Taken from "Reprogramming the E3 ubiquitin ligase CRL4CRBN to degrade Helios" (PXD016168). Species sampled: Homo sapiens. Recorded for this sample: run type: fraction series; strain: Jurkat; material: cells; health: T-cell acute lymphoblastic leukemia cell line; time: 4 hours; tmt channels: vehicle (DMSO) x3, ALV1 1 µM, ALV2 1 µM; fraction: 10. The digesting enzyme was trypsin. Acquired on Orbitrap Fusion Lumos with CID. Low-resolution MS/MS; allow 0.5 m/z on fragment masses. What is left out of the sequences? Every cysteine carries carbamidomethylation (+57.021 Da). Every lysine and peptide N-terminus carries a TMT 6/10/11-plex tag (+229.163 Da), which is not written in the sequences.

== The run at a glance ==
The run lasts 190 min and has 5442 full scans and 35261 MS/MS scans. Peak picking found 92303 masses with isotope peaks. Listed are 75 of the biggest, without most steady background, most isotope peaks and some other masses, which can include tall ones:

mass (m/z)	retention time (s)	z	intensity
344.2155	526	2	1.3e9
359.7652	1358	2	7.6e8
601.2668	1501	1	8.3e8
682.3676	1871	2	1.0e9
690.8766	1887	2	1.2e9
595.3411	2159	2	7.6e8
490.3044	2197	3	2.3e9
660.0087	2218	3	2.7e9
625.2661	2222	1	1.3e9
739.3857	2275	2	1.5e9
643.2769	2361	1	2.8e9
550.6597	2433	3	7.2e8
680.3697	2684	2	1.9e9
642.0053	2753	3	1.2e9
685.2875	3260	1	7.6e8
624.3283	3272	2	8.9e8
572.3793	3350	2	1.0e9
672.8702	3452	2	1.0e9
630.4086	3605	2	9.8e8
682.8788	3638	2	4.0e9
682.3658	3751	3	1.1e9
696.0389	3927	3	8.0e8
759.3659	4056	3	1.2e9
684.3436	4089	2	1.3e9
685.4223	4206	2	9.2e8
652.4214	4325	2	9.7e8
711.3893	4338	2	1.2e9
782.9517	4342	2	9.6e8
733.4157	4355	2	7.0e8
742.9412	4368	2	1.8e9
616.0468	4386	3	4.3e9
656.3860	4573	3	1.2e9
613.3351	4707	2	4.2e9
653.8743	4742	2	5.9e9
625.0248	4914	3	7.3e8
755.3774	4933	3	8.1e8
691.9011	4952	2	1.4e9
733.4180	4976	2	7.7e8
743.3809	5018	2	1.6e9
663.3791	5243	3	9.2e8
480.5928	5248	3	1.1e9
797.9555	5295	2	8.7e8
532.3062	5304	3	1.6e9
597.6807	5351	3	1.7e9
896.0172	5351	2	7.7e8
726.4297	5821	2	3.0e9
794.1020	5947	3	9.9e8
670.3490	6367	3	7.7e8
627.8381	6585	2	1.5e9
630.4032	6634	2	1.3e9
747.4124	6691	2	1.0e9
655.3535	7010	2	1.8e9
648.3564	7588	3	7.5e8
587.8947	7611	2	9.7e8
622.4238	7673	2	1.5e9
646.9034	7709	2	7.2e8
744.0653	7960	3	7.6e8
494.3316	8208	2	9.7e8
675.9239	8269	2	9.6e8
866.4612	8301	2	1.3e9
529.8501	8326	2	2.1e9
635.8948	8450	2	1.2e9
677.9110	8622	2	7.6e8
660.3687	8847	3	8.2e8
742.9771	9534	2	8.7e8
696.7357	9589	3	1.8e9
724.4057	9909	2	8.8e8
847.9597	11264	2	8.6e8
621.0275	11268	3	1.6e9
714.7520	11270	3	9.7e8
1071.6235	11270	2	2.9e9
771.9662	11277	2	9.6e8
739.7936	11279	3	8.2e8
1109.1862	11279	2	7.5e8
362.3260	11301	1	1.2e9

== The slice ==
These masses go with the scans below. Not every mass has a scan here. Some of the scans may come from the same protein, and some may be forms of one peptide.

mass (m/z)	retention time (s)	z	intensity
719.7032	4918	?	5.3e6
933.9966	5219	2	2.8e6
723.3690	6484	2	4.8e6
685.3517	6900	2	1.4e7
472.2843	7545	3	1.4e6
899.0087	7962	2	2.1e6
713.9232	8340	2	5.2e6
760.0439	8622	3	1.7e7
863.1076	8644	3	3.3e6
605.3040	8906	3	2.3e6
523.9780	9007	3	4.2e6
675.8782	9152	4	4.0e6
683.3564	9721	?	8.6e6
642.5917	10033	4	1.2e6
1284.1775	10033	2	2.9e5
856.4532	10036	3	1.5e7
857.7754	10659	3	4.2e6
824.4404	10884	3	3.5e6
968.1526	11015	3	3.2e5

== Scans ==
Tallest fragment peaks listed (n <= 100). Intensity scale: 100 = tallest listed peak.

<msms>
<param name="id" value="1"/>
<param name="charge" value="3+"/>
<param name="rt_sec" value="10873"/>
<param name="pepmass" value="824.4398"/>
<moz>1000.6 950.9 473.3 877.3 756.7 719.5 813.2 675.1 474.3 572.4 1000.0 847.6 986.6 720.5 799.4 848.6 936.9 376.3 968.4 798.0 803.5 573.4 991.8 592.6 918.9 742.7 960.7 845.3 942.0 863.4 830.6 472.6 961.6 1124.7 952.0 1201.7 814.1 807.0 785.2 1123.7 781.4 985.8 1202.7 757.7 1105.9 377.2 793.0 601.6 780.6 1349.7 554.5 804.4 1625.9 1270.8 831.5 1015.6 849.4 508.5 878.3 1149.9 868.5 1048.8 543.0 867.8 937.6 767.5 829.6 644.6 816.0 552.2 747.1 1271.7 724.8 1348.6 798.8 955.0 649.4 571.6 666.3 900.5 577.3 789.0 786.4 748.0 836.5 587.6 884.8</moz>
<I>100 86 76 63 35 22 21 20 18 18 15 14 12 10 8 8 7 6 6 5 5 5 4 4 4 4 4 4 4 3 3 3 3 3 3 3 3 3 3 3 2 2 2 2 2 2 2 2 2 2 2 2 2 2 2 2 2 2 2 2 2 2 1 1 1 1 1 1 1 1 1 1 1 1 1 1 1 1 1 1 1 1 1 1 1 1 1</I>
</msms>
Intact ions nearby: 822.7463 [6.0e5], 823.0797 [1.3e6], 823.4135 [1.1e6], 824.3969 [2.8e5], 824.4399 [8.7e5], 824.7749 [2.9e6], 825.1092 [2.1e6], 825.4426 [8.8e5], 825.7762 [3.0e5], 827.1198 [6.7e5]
Best match: SLFAHDDSVM[+15.9949]YLQFVPK - near certain
From: WD repeat-containing protein 3 (WDR3, Q9UNX4)
Identified fragments:
mz,ion
376.3,y_1+
377.2,y_1+ 13C
473.3,y_2+
474.3,y_2+ 13C
572.4,y_3+
573.4,y_3+ 13C
675.1,b_10++
719.5,y_4+
720.5,y_4+ 13C
756.7,b_11++
813.2,b_12++
830.6,y_5-NH3+
831.5,y_5-NH3+ 13C
847.6,y_5+
848.6,y_5+ 13C
877.3,b_13++
950.9,b_14++
960.7,y_6+
961.6,y_6+ 13C
1000.0,b_15++
1123.7,y_7+
1201.7,b_9+
1202.7,b_9+ 13C
1270.8,y_8+
1271.7,y_8+ 13C
1348.6,b_10+

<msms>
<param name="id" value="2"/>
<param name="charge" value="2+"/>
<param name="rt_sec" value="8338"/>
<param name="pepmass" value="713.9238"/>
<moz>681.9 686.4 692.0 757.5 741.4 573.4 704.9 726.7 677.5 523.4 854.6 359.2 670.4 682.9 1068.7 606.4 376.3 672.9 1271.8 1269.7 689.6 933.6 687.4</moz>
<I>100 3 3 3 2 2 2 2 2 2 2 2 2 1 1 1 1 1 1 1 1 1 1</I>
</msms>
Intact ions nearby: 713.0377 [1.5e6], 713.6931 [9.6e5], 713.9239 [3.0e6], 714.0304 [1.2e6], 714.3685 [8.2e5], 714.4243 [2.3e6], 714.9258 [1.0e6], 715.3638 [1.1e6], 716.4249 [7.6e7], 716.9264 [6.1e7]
Best match: ETLLAM[+15.9949]FK - very likely
From: Threonine--tRNA ligase 1, cytoplasmic (TARS1, P26639)
Identified fragments:
mz,ion
376.3,y_1+
523.4,y_2+
670.4,y_3+
686.4,b_4+
687.4,b_4+ 13C
757.5,b_5+

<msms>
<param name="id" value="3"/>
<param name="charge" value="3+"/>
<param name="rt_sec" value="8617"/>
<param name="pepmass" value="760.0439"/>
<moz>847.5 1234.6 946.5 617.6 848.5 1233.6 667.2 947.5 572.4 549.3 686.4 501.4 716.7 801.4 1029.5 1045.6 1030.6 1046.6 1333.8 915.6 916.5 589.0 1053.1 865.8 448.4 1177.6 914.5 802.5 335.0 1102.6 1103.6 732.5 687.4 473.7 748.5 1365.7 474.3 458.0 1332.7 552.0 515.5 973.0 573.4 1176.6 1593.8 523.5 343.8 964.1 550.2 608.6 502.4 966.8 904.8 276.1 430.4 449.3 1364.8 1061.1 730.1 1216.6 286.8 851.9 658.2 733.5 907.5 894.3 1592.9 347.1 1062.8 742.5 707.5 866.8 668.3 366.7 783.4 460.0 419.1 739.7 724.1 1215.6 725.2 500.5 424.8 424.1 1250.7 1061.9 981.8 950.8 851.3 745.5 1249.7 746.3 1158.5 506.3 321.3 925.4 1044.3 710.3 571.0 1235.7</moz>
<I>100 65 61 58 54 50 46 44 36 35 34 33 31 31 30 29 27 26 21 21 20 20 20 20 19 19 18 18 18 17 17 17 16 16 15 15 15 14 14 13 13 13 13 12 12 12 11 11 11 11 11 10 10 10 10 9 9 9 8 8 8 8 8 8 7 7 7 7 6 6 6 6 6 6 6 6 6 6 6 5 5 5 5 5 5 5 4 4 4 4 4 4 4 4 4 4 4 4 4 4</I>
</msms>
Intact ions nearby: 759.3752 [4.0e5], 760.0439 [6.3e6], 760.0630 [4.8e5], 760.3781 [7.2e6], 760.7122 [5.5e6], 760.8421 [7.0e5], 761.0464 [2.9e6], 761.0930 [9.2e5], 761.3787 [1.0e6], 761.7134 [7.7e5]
Best match: SLAACDVVGFDLDHTLCR - near certain
From: 5'-nucleotidase domain-containing protein 1 (NT5DC1, Q5TFE4)
Identified fragments:
mz,ion
343.8,y_5++
430.4,b_2+
448.4,y_3+
458.0,y_7++
501.4,b_3+
502.4,b_3+ 13C
515.5,y_8++
523.5,b_8++
549.3,y_4+
550.2,y_4+ 13C
552.0,b_9++
572.4,b_4+
573.4,b_4+ 13C
589.0,y_9++
617.6,y_10++
667.2,y_11++
686.4,y_5+
687.4,y_5+ 13C
707.5,y_12-H2O++
716.7,y_12++
732.5,b_5+
733.5,b_5+ 13C
783.4,y_6-H2O+
801.4,y_6+
802.5,y_6+ 13C
847.5,b_6+
848.5,b_6+ 13C
865.8,b_14++
914.5,y_7+
946.5,b_7+
947.5,b_7+ 13C
1029.5,y_8+
1045.6,b_8+
1102.6,b_9+
1176.6,y_9+
1215.6,y_10-H2O+
1216.6,y_10-NH3+
1233.6,y_10+
1249.7,b_10+
1332.7,y_11+
1364.8,b_11+
1592.9,b_13+

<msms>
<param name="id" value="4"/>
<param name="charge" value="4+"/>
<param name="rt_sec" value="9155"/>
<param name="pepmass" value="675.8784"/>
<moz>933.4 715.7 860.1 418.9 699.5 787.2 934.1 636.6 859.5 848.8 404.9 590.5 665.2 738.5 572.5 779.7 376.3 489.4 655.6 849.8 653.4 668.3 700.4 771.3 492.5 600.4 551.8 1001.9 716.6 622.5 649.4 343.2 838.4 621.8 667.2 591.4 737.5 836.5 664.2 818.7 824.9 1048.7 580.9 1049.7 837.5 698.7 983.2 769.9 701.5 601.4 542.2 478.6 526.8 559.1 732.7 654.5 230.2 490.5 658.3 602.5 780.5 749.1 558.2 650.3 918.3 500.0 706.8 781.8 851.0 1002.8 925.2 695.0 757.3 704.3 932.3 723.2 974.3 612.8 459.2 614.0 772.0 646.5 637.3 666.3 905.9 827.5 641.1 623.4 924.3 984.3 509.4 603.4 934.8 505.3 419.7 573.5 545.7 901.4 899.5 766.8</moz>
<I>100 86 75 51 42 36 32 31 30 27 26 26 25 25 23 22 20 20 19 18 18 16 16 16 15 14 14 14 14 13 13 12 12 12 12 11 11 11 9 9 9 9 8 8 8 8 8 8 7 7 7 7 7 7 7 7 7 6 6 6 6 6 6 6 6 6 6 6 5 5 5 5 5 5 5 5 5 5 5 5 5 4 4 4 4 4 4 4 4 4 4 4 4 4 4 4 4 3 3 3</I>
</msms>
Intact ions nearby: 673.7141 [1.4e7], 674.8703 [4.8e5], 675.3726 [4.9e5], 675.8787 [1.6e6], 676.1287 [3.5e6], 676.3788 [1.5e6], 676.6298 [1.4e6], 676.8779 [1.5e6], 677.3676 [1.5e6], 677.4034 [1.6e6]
Best match: LPCVHFCQPQRPITFTLK - near certain
From: Schlafen family member 11 (SLFN11, Q7Z7L1)
Identified fragments:
mz,ion
343.2,b_1+
376.3,y_1+
418.9,b_5++
489.4,y_2+
490.5,y_2+ 13C
492.5,b_6++
551.8,b_11+++
590.5,y_3+
591.4,y_3+ 13C
600.4,b_3+
601.4,b_3+ 13C
636.6,b_8++
655.6,b_14+++
667.2,y_9++
668.3,y_14+++
699.5,b_4+
700.4,b_4+ 13C
715.7,y_10++
737.5,y_4+
779.7,y_11++
787.2,y_17+++
836.5,b_5+
838.4,y_5+
859.5,y_12++
933.4,y_13++
1001.9,y_14++
1048.7,y_7+

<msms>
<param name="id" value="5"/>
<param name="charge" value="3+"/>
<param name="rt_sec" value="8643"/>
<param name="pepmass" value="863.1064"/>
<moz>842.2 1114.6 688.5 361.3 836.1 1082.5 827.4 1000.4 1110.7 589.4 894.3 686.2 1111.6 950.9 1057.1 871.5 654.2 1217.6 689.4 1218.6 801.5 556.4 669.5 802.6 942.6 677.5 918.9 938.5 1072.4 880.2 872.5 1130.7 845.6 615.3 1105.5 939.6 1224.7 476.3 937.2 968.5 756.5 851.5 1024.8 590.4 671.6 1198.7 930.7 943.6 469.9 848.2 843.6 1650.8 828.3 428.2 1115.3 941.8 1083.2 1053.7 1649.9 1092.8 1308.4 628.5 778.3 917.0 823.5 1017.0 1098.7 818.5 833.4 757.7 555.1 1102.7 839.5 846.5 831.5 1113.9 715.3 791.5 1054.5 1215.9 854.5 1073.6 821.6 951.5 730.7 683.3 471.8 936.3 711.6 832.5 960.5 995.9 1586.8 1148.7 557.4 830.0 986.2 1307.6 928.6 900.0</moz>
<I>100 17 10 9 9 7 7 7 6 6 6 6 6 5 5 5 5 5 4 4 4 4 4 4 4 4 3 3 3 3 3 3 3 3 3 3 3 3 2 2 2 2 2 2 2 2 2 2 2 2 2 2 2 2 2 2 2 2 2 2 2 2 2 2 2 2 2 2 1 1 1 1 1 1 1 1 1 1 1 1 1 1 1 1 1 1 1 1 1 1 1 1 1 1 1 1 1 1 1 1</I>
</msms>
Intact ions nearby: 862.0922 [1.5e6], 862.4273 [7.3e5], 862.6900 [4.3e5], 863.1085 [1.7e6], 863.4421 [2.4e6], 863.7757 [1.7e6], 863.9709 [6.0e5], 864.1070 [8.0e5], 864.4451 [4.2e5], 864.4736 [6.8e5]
Best match: VVQLSDACDM[+15.9949]LGDHIVLDSVR - near certain
From: Schlafen family member 11 (SLFN11, Q7Z7L1)
Identified fragments:
mz,ion
361.3,y_3+
469.9,y_8++
476.3,y_4+
556.4,b_3+
557.4,b_3+ 13C
589.4,y_5+
590.4,y_5+ 13C
669.5,b_4+
688.5,y_6+
689.4,y_6+ 13C
756.5,b_5+
801.5,y_7+
871.5,b_6+
872.5,b_6+ 13C
938.5,y_8+
942.6,b_7+
943.6,b_7+ 13C
1110.7,y_10+
1217.6,b_9+
1218.6,b_9+ 13C

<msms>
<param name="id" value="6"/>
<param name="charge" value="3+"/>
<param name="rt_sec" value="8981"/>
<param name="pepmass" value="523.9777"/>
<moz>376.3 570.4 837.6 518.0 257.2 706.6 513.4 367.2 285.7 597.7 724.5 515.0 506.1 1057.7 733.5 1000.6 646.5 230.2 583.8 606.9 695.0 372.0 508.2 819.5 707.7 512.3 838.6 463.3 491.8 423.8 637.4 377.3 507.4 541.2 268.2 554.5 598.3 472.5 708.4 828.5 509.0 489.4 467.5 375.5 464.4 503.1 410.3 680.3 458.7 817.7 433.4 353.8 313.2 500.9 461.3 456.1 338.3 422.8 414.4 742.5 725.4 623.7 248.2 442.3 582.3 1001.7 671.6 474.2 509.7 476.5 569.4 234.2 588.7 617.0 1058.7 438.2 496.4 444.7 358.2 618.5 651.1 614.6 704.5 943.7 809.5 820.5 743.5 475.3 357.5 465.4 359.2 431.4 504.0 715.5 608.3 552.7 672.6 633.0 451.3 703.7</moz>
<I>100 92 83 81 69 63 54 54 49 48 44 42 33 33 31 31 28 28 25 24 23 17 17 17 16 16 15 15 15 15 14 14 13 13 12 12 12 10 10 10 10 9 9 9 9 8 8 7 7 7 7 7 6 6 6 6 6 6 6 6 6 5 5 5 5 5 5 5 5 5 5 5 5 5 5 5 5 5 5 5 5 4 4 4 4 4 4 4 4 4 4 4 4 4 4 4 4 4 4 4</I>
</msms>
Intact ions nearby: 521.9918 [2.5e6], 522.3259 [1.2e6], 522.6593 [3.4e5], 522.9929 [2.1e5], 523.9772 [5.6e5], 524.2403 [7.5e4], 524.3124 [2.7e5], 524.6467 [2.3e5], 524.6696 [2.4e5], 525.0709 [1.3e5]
Best match: FFLSLYGHK - near certain
From: WD repeat-containing protein 3 (WDR3, Q9UNX4)
Identified fragments:
mz,ion
257.2,y_2++
285.7,y_3++
367.2,y_4++
376.3,y_1+
423.8,y_5++
467.5,y_6++
491.8,b_6-H2O++
513.4,y_2+
518.0,p-H2O+++
570.4,y_3+
597.7,y_8++ or b_8++
637.4,b_3+
724.5,b_4+
725.4,b_4+ 13C
733.5,y_4+
819.5,b_5-H2O+
820.5,b_5-H2O+ 13C
837.6,b_5+
838.6,b_5+ 13C
1000.6,b_6+
1001.7,b_6+ 13C
1057.7,b_7+
1058.7,b_7+ 13C

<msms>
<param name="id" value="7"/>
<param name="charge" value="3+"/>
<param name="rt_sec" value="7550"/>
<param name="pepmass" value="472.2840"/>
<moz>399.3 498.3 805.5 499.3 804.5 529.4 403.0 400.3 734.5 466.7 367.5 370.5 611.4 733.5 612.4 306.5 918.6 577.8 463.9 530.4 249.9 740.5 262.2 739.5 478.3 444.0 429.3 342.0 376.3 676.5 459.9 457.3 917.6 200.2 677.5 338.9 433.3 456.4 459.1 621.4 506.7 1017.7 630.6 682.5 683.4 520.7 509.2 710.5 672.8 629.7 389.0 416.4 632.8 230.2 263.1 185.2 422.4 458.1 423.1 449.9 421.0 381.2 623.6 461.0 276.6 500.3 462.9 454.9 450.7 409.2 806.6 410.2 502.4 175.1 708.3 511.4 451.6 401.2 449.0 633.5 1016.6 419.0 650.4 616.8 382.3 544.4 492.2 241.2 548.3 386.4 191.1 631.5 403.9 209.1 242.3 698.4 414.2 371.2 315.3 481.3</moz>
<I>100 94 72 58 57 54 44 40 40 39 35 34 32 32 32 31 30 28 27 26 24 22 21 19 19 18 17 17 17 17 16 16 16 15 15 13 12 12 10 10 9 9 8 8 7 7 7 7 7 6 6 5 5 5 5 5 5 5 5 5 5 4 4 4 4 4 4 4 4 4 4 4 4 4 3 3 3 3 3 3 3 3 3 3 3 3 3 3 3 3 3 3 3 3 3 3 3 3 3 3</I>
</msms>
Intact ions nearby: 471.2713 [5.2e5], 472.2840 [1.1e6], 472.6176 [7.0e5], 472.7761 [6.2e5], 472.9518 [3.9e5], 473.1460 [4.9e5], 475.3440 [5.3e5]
Best match: VSLFGALVHSR - near certain
From: Gamma-tubulin complex component 6 (TUBGCP6, Q96RT7)
Identified fragments:
mz,ion
175.1,y_1+
200.2,y_3++
249.9,y_4++
262.2,y_2+
306.5,y_5++
338.9,b_4++
342.0,y_6++
367.5,b_5++
370.5,y_7++
381.2,y_3-H2O+
399.3,y_3+
403.0,b_6++
416.4,b_2+
444.0,y_8++
466.7,p-H2O+++
481.3,y_4-NH3+
498.3,y_4+
511.4,b_3-H2O+
529.4,b_3+
577.8,b_9++
611.4,y_5+
621.4,b_10++
676.5,b_4+
682.5,y_6+
733.5,b_5+
739.5,y_7+
804.5,b_6+
917.6,b_7+
1016.6,b_8+

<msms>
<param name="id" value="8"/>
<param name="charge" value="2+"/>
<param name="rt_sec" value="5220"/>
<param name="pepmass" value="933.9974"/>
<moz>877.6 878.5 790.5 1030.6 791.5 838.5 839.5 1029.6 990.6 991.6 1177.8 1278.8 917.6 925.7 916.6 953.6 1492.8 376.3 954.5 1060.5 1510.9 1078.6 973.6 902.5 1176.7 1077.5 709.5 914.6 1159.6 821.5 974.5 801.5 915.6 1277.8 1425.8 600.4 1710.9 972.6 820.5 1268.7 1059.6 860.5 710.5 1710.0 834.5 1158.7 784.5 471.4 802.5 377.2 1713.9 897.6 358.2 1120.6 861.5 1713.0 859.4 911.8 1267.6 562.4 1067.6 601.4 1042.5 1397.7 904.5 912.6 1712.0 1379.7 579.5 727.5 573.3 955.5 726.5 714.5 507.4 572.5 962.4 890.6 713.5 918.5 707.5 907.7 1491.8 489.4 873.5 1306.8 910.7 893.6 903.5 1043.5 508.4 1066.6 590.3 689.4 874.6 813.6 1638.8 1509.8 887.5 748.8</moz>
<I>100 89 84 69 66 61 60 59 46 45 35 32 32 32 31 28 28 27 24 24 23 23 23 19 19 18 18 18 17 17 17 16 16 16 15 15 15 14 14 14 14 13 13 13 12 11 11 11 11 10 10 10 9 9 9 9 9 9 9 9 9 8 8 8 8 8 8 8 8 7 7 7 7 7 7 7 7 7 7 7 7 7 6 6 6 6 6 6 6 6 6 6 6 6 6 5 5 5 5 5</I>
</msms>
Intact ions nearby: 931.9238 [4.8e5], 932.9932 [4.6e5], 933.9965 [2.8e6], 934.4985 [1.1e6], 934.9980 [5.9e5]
Best match: QLENSLN[+0.9840]EFGEK - near certain
From: Threonine--tRNA ligase 1, cytoplasmic (TARS1, P26639)
Identified fragments:
mz,ion
358.2,b_1+
376.3,y_1+
471.4,b_2+
562.4,y_3+
572.5,a_3+
600.4,b_3+
709.5,y_4+
714.5,b_4+
784.5,b_5-NH3+
801.5,b_5+
802.5,b_5+ 13C
820.5,y_5-H2O+
821.5,y_5-NH3+
838.5,y_5+
897.6,b_6-NH3+
914.6,b_6+
953.6,y_6+
1029.6,b_7+
1066.6,y_7+
1158.7,b_8+
1267.6,y_9+
1379.7,y_10-NH3+
1492.8,y_11-NH3+
1509.8,y_11+

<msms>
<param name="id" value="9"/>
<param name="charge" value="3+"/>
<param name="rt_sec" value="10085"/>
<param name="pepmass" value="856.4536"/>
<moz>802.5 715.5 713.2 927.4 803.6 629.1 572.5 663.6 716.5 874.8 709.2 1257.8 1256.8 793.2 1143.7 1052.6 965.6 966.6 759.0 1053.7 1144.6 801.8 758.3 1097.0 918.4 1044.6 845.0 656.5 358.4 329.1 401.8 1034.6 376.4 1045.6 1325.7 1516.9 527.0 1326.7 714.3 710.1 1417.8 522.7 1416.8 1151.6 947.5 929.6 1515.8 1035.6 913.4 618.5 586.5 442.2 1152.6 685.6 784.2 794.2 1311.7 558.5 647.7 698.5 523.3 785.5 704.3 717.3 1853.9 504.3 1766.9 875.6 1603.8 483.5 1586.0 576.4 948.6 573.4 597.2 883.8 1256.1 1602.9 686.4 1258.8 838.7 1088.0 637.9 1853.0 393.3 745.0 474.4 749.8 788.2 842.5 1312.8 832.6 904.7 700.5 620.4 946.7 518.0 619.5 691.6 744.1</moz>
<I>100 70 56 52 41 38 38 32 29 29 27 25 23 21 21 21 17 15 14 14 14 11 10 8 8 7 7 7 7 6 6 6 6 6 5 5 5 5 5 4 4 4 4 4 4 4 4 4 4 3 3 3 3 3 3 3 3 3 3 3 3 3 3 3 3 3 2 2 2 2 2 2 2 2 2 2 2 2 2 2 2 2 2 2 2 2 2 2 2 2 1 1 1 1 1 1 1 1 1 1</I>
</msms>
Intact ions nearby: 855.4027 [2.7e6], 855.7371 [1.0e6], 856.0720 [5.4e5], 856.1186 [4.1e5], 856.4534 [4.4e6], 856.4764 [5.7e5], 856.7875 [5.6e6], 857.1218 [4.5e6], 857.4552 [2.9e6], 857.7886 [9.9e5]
Best match: TLQLDEDVLCVSYSPNQK - near certain
From: WD repeat-containing protein 3 (WDR3, Q9UNX4)
Identified fragments:
mz,ion
376.4,y_1+
401.8,y_5++
483.5,y_6++
504.3,y_2+
572.5,b_3+ or b_8++
576.4,y_8++
618.5,y_3+
619.5,y_3+ 13C
629.1,b_9++
656.5,y_9++
685.6,b_4+
686.4,b_4+ 13C
698.5,y_4-NH3+
709.2,b_10++
713.2,y_10++
715.5,y_4+
716.5,y_4+ 13C
758.3,b_11++
785.5,y_5-NH3+
793.2,b_12-H2O++
801.8,b_12++
802.5,y_5+
803.6,y_5+ 13C
874.8,b_13-H2O++
927.4,b_14++
929.6,b_6+
947.5,y_6-H2O+
965.6,y_6+
1034.6,y_7-H2O+
1044.6,b_7+
1045.6,b_7+ 13C
1052.6,y_7+
1053.7,y_7+ 13C
1097.0,b_17++
1143.7,b_8+
1144.6,b_8+ 13C
1151.6,y_8+
1152.6,y_8+ 13C
1256.8,b_9+
1311.7,y_9+
1312.8,y_9+ 13C
1416.8,b_10+
1417.8,b_10+ 13C
1515.8,b_11+
1602.9,b_12+
1853.0,b_14+

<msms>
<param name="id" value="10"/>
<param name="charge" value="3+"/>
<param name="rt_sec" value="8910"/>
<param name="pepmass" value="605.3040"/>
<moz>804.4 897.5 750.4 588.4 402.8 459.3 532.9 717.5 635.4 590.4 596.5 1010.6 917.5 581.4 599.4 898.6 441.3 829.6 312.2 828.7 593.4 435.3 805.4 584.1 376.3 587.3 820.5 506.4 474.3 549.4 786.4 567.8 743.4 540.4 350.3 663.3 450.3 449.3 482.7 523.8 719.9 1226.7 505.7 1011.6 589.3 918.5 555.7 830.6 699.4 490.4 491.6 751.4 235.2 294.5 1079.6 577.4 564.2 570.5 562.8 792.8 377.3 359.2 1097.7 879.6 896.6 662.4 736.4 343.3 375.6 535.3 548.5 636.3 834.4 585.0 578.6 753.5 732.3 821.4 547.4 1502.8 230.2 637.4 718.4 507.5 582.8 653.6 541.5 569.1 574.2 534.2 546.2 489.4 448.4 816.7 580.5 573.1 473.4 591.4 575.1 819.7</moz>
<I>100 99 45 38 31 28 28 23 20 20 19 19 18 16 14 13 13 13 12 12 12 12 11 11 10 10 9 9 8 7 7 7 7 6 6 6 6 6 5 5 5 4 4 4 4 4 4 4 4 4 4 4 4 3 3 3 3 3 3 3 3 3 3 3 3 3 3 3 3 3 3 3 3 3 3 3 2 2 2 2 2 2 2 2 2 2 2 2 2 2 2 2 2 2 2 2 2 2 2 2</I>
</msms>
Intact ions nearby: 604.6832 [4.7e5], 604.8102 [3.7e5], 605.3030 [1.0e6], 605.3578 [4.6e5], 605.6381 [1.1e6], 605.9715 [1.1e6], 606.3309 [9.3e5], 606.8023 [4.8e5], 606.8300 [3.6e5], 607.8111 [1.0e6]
Best match: LYEN[+0.9840]FISEFEHR - near certain
From: 26S proteasome non-ATPase regulatory subunit 13 (PSMD13, Q9UNM6)
Identified fragments:
mz,ion
312.2,y_2+
343.3,b_1+
359.2,y_5++
402.8,y_6++
441.3,y_3+
459.3,y_7++
506.4,b_2+
507.5,b_2+ 13C
532.9,y_8++
549.4,b_7++
581.4,y_9-H2O++
588.4,y_4+
589.3,y_4+ 13C
590.4,y_9++
599.4,p-H2O+++
635.4,b_3+
636.3,b_3+ 13C
699.4,y_5-H2O+
717.5,y_5+
718.4,y_5+ 13C
736.4,y_11++
750.4,b_4+
751.4,b_4+ 13C
804.4,y_6+
805.4,y_6+ 13C
820.5,b_11++
879.6,b_5-H2O+
897.5,b_5+
898.6,b_5+ 13C
917.5,y_7+
918.5,y_7+ 13C
1010.6,b_6+
1011.6,b_6+ 13C
1097.7,b_7+
1226.7,b_8+
1502.8,b_10+

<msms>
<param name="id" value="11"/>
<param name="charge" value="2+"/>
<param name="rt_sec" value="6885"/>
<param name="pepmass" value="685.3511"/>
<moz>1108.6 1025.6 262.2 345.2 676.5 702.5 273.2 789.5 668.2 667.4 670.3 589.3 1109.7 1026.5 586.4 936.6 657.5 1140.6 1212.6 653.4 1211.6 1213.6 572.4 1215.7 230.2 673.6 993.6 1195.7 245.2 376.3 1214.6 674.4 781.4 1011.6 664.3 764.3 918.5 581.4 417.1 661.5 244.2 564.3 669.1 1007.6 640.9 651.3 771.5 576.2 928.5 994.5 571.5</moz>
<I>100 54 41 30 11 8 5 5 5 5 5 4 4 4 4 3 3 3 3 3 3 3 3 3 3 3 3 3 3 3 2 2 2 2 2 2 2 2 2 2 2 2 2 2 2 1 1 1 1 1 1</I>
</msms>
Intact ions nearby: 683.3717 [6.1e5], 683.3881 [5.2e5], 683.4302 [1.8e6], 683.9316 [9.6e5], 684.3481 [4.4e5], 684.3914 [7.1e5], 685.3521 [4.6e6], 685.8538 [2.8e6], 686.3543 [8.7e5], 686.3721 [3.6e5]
Best match: DPFLSFGDSR - near certain
From: BCL11 transcription factor A (BCL11A, Q9H165)
Identified fragments:
mz,ion
245.2,y_2-NH3+
262.2,y_2+
345.2,b_1+
589.3,b_3+
668.2,y_6+
669.1,y_6+ 13C
676.5,p-H2O++
702.5,b_4+
771.5,b_5-H2O+
781.4,y_7+
789.5,b_5+
918.5,b_6-H2O+
936.6,b_6+
993.6,b_7+
994.5,b_7+ 13C
1007.6,y_9-H2O+
1025.6,y_9+
1026.5,y_9+ 13C
1108.6,b_8+
1109.7,b_8+ 13C
1195.7,b_9+

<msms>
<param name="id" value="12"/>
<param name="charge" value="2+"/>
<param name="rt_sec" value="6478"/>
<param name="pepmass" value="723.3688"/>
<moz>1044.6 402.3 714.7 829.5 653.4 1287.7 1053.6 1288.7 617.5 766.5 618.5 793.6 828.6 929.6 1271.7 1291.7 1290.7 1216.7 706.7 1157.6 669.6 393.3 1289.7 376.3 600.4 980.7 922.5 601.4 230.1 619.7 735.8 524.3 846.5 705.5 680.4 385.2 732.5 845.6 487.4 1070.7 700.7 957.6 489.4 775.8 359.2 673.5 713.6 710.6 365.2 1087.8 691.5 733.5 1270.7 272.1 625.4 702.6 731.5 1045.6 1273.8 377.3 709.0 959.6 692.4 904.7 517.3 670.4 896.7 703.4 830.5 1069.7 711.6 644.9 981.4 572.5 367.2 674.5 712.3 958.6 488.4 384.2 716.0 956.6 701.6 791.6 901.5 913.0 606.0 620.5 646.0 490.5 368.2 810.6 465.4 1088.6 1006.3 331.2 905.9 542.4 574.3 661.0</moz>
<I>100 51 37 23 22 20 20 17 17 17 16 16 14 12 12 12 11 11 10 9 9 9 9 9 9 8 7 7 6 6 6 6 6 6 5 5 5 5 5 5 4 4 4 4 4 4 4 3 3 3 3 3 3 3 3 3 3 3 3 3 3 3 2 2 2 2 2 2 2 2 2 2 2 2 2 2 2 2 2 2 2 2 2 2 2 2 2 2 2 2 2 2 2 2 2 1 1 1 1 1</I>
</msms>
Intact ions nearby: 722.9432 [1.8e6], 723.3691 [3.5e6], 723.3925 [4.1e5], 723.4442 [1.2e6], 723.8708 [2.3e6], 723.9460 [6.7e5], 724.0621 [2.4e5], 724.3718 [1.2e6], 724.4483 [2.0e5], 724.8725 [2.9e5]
Best match: YMELYDLNR - near certain
From: BBSome complex member BBS2 (BBS2, Q9BXC9)
Identified fragments:
mz,ion
272.1,y_2-NH3+
365.2,a_1+
385.2,y_3-NH3+
393.3,b_1+
402.3,y_3+
517.3,y_4+
524.3,b_2+
625.4,a_3+
653.4,b_3+
680.4,y_5+
714.7,p-H2O++
766.5,b_4+
793.6,y_6+
922.5,y_7+
929.6,b_5+
1044.6,b_6+
1045.6,b_6+ 13C
1053.6,y_8+
1157.6,b_7+
1271.7,b_8+

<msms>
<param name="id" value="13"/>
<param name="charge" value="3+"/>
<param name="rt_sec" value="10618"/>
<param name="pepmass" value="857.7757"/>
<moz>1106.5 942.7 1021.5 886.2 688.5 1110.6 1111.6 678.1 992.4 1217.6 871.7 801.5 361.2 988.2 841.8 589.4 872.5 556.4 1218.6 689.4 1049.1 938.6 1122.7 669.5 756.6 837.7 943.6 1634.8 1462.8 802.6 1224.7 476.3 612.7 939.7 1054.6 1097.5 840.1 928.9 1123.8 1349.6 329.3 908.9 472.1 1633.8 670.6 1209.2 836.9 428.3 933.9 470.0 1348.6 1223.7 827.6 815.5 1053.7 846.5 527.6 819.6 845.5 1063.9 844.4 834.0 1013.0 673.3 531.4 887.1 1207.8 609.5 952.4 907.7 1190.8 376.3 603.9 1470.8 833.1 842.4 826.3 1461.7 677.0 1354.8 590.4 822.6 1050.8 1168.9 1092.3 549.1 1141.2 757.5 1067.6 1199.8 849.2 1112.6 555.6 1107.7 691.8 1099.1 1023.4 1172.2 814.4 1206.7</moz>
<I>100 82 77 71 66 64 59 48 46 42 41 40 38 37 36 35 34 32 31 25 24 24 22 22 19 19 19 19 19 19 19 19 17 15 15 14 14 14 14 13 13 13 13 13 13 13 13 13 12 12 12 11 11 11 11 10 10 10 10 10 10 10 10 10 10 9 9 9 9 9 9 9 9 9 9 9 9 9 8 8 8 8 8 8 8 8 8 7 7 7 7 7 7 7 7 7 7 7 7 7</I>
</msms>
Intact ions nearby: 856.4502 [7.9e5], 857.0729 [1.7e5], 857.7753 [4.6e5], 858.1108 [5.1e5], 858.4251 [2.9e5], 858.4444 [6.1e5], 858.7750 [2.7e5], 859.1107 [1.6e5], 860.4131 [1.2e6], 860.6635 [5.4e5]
Against scan 5, this peptide measures about 15.99 Da lighter. Recurring here: that scan's y_3+, y_4+, y_5+, y_6+, y_7+, y_8+, y_8++ and y_10+.
Best match: VVQLSDACDMLGDHIVLDSVR - near certain
From: Schlafen family member 11 (SLFN11, Q7Z7L1)
Identified fragments:
mz,ion
329.3,b_1+
361.2,y_3+
428.3,b_2+
470.0,y_8++
476.3,y_4+
556.4,b_3+
589.4,y_5+
590.4,y_5+ 13C
612.7,y_11++
669.5,b_4+
670.6,b_4+ 13C
678.1,y_12++
688.5,y_6+
689.4,y_6+ 13C
756.6,b_5+
757.5,b_5+ 13C
801.5,y_7+
802.6,y_7+ 13C
815.5,y_14++
871.7,b_6+
886.2,b_14++
938.6,y_8+
939.7,y_8+ 13C
942.7,b_15++ or b_7+
992.4,b_16++
1053.7,y_9+
1106.5,b_18++
1110.6,y_10+
1206.7,y_11-NH3+
1217.6,b_9+
1218.6,b_9+ 13C
1223.7,y_11+
1348.6,b_10+
1354.8,y_12+
1461.7,b_11+
1633.8,b_13+

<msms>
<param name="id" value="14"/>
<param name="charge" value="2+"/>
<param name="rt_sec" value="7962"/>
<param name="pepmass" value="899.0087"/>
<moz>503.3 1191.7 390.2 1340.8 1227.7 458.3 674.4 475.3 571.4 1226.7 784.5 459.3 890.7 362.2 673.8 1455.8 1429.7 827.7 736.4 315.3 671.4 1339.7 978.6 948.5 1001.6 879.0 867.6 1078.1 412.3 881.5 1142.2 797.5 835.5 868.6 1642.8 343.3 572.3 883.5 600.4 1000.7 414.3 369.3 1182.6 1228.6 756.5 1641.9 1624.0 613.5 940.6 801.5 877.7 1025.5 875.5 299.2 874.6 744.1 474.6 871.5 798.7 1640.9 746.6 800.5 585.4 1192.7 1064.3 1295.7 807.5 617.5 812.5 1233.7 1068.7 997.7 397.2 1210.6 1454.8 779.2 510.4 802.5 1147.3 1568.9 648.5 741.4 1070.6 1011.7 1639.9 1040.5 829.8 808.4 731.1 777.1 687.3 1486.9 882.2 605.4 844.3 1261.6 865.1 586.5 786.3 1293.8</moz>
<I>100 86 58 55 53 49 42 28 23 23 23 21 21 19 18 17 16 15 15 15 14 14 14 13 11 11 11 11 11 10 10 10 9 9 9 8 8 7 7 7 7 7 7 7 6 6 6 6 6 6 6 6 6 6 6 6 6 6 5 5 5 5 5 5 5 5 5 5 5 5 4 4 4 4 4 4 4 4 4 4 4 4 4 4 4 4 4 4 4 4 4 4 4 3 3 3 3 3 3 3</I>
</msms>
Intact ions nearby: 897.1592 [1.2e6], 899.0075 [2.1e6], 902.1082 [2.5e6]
Best match: IDLPEAQANLSQLR - near certain
From: Mitochondrial ribosome-associated GTPase 2 (MTG2, Q9H4K7)
Identified fragments:
mz,ion
315.3,a_1+
343.3,b_1+
458.3,b_2+
503.3,y_4+
571.4,b_3+
572.3,b_3+ 13C
784.5,y_7-NH3+
797.5,b_5+
798.7,b_5+ 13C
801.5,y_7+
978.6,b_7-H2O+
1000.7,y_9+
1226.7,y_11+
1339.7,y_12+
1454.8,y_13+

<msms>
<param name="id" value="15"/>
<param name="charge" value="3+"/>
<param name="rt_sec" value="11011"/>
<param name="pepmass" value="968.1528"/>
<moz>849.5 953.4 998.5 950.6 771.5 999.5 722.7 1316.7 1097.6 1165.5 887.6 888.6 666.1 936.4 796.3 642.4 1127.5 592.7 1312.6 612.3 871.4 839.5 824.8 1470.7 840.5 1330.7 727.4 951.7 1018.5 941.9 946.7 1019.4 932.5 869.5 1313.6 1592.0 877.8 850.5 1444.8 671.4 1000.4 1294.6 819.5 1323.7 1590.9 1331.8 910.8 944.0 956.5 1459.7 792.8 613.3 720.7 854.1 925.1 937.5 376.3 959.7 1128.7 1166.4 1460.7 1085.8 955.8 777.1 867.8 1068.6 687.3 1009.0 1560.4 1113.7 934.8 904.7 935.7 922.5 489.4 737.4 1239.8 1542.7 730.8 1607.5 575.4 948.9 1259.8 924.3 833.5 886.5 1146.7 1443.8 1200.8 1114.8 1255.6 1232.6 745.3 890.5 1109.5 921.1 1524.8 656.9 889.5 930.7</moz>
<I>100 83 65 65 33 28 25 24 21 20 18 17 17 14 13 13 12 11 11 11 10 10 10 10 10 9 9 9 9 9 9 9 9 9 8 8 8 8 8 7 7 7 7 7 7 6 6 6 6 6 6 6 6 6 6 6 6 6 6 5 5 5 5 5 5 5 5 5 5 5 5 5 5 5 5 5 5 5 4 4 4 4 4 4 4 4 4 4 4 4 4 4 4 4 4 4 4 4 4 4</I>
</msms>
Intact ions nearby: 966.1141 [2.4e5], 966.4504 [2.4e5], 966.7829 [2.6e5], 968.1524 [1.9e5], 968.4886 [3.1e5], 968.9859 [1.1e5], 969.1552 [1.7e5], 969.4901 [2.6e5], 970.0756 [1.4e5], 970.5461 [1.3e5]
Best match: QISISEPQAFLFGQEPSSDPDGAPR - very likely
From: Ras-related protein Rab-44 (RAB44, Q7Z6P3)
Identified fragments:
mz,ion
612.3,y_6+
656.9,y_13++
666.1,b_10++
671.4,b_4+
722.7,b_11++
727.4,y_7+
796.3,b_12++ or y_8-H2O+
824.8,b_13++
869.5,b_6-H2O+
887.6,b_6+
953.4,b_15++
998.5,y_10+
999.5,y_10+ 13C
1127.5,y_11+
1255.6,y_12+
1312.6,y_13+
1313.6,y_13+ 13C
1330.7,b_10+
1331.8,b_10+ 13C
1443.8,b_11+
1459.7,y_14+
1460.7,y_14+ 13C
1590.9,b_12+
1592.0,b_12+ 13C

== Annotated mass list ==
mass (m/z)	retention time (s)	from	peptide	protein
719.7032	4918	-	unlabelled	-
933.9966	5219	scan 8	QLENSLN[+0.9840]EFGEK	TARS1
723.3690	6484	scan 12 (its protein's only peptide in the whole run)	YMELYDLNR	BBS2 (rests on one peptide)
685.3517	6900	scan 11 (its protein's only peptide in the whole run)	DPFLSFGDSR	BCL11A (rests on one peptide)
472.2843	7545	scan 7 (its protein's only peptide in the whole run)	VSLFGALVHSR	TUBGCP6 (rests on one peptide)
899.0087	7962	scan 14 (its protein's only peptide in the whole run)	IDLPEAQANLSQLR	MTG2 (rests on one peptide)
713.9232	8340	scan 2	ETLLAM[+15.9949]FK	TARS1
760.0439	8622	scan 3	SLAACDVVGFDLDHTLCR	NT5DC1
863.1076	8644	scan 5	VVQLSDACDM[+15.9949]LGDHIVLDSVR	SLFN11
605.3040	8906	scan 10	LYEN[+0.9840]FISEFEHR	PSMD13
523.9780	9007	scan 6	FFLSLYGHK	WDR3
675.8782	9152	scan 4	LPCVHFCQPQRPITFTLK	SLFN11
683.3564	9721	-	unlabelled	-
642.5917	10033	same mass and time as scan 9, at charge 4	TLQLDEDVLCVSYSPNQK	WDR3
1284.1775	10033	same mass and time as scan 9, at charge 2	TLQLDEDVLCVSYSPNQK	WDR3
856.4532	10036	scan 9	TLQLDEDVLCVSYSPNQK	WDR3
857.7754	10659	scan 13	VVQLSDACDMLGDHIVLDSVR	SLFN11
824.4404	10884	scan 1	SLFAHDDSVM[+15.9949]YLQFVPK	WDR3
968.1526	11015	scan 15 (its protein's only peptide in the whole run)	QISISEPQAFLFGQEPSSDPDGAPR	RAB44 (rests on one peptide)

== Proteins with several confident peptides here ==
- Scans 1, 6 and 9: 3 peptides of WD repeat-containing protein 3 (WDR3, Q9UNX4). These scans cover residues 545-562, 583-591 and 628-644 of its 943 residues.
- Scans 2 and 8: 2 peptides of Threonine--tRNA ligase 1, cytoplasmic (TARS1, P26639). These scans cover residues 224-231 and 518-529 of its 723 residues.
- Scans 4, 5 and 13: 2 peptides of Schlafen family member 11 (SLFN11, Q7Z7L1). These scans cover residues 281-298 and 835-855 of its 901 residues.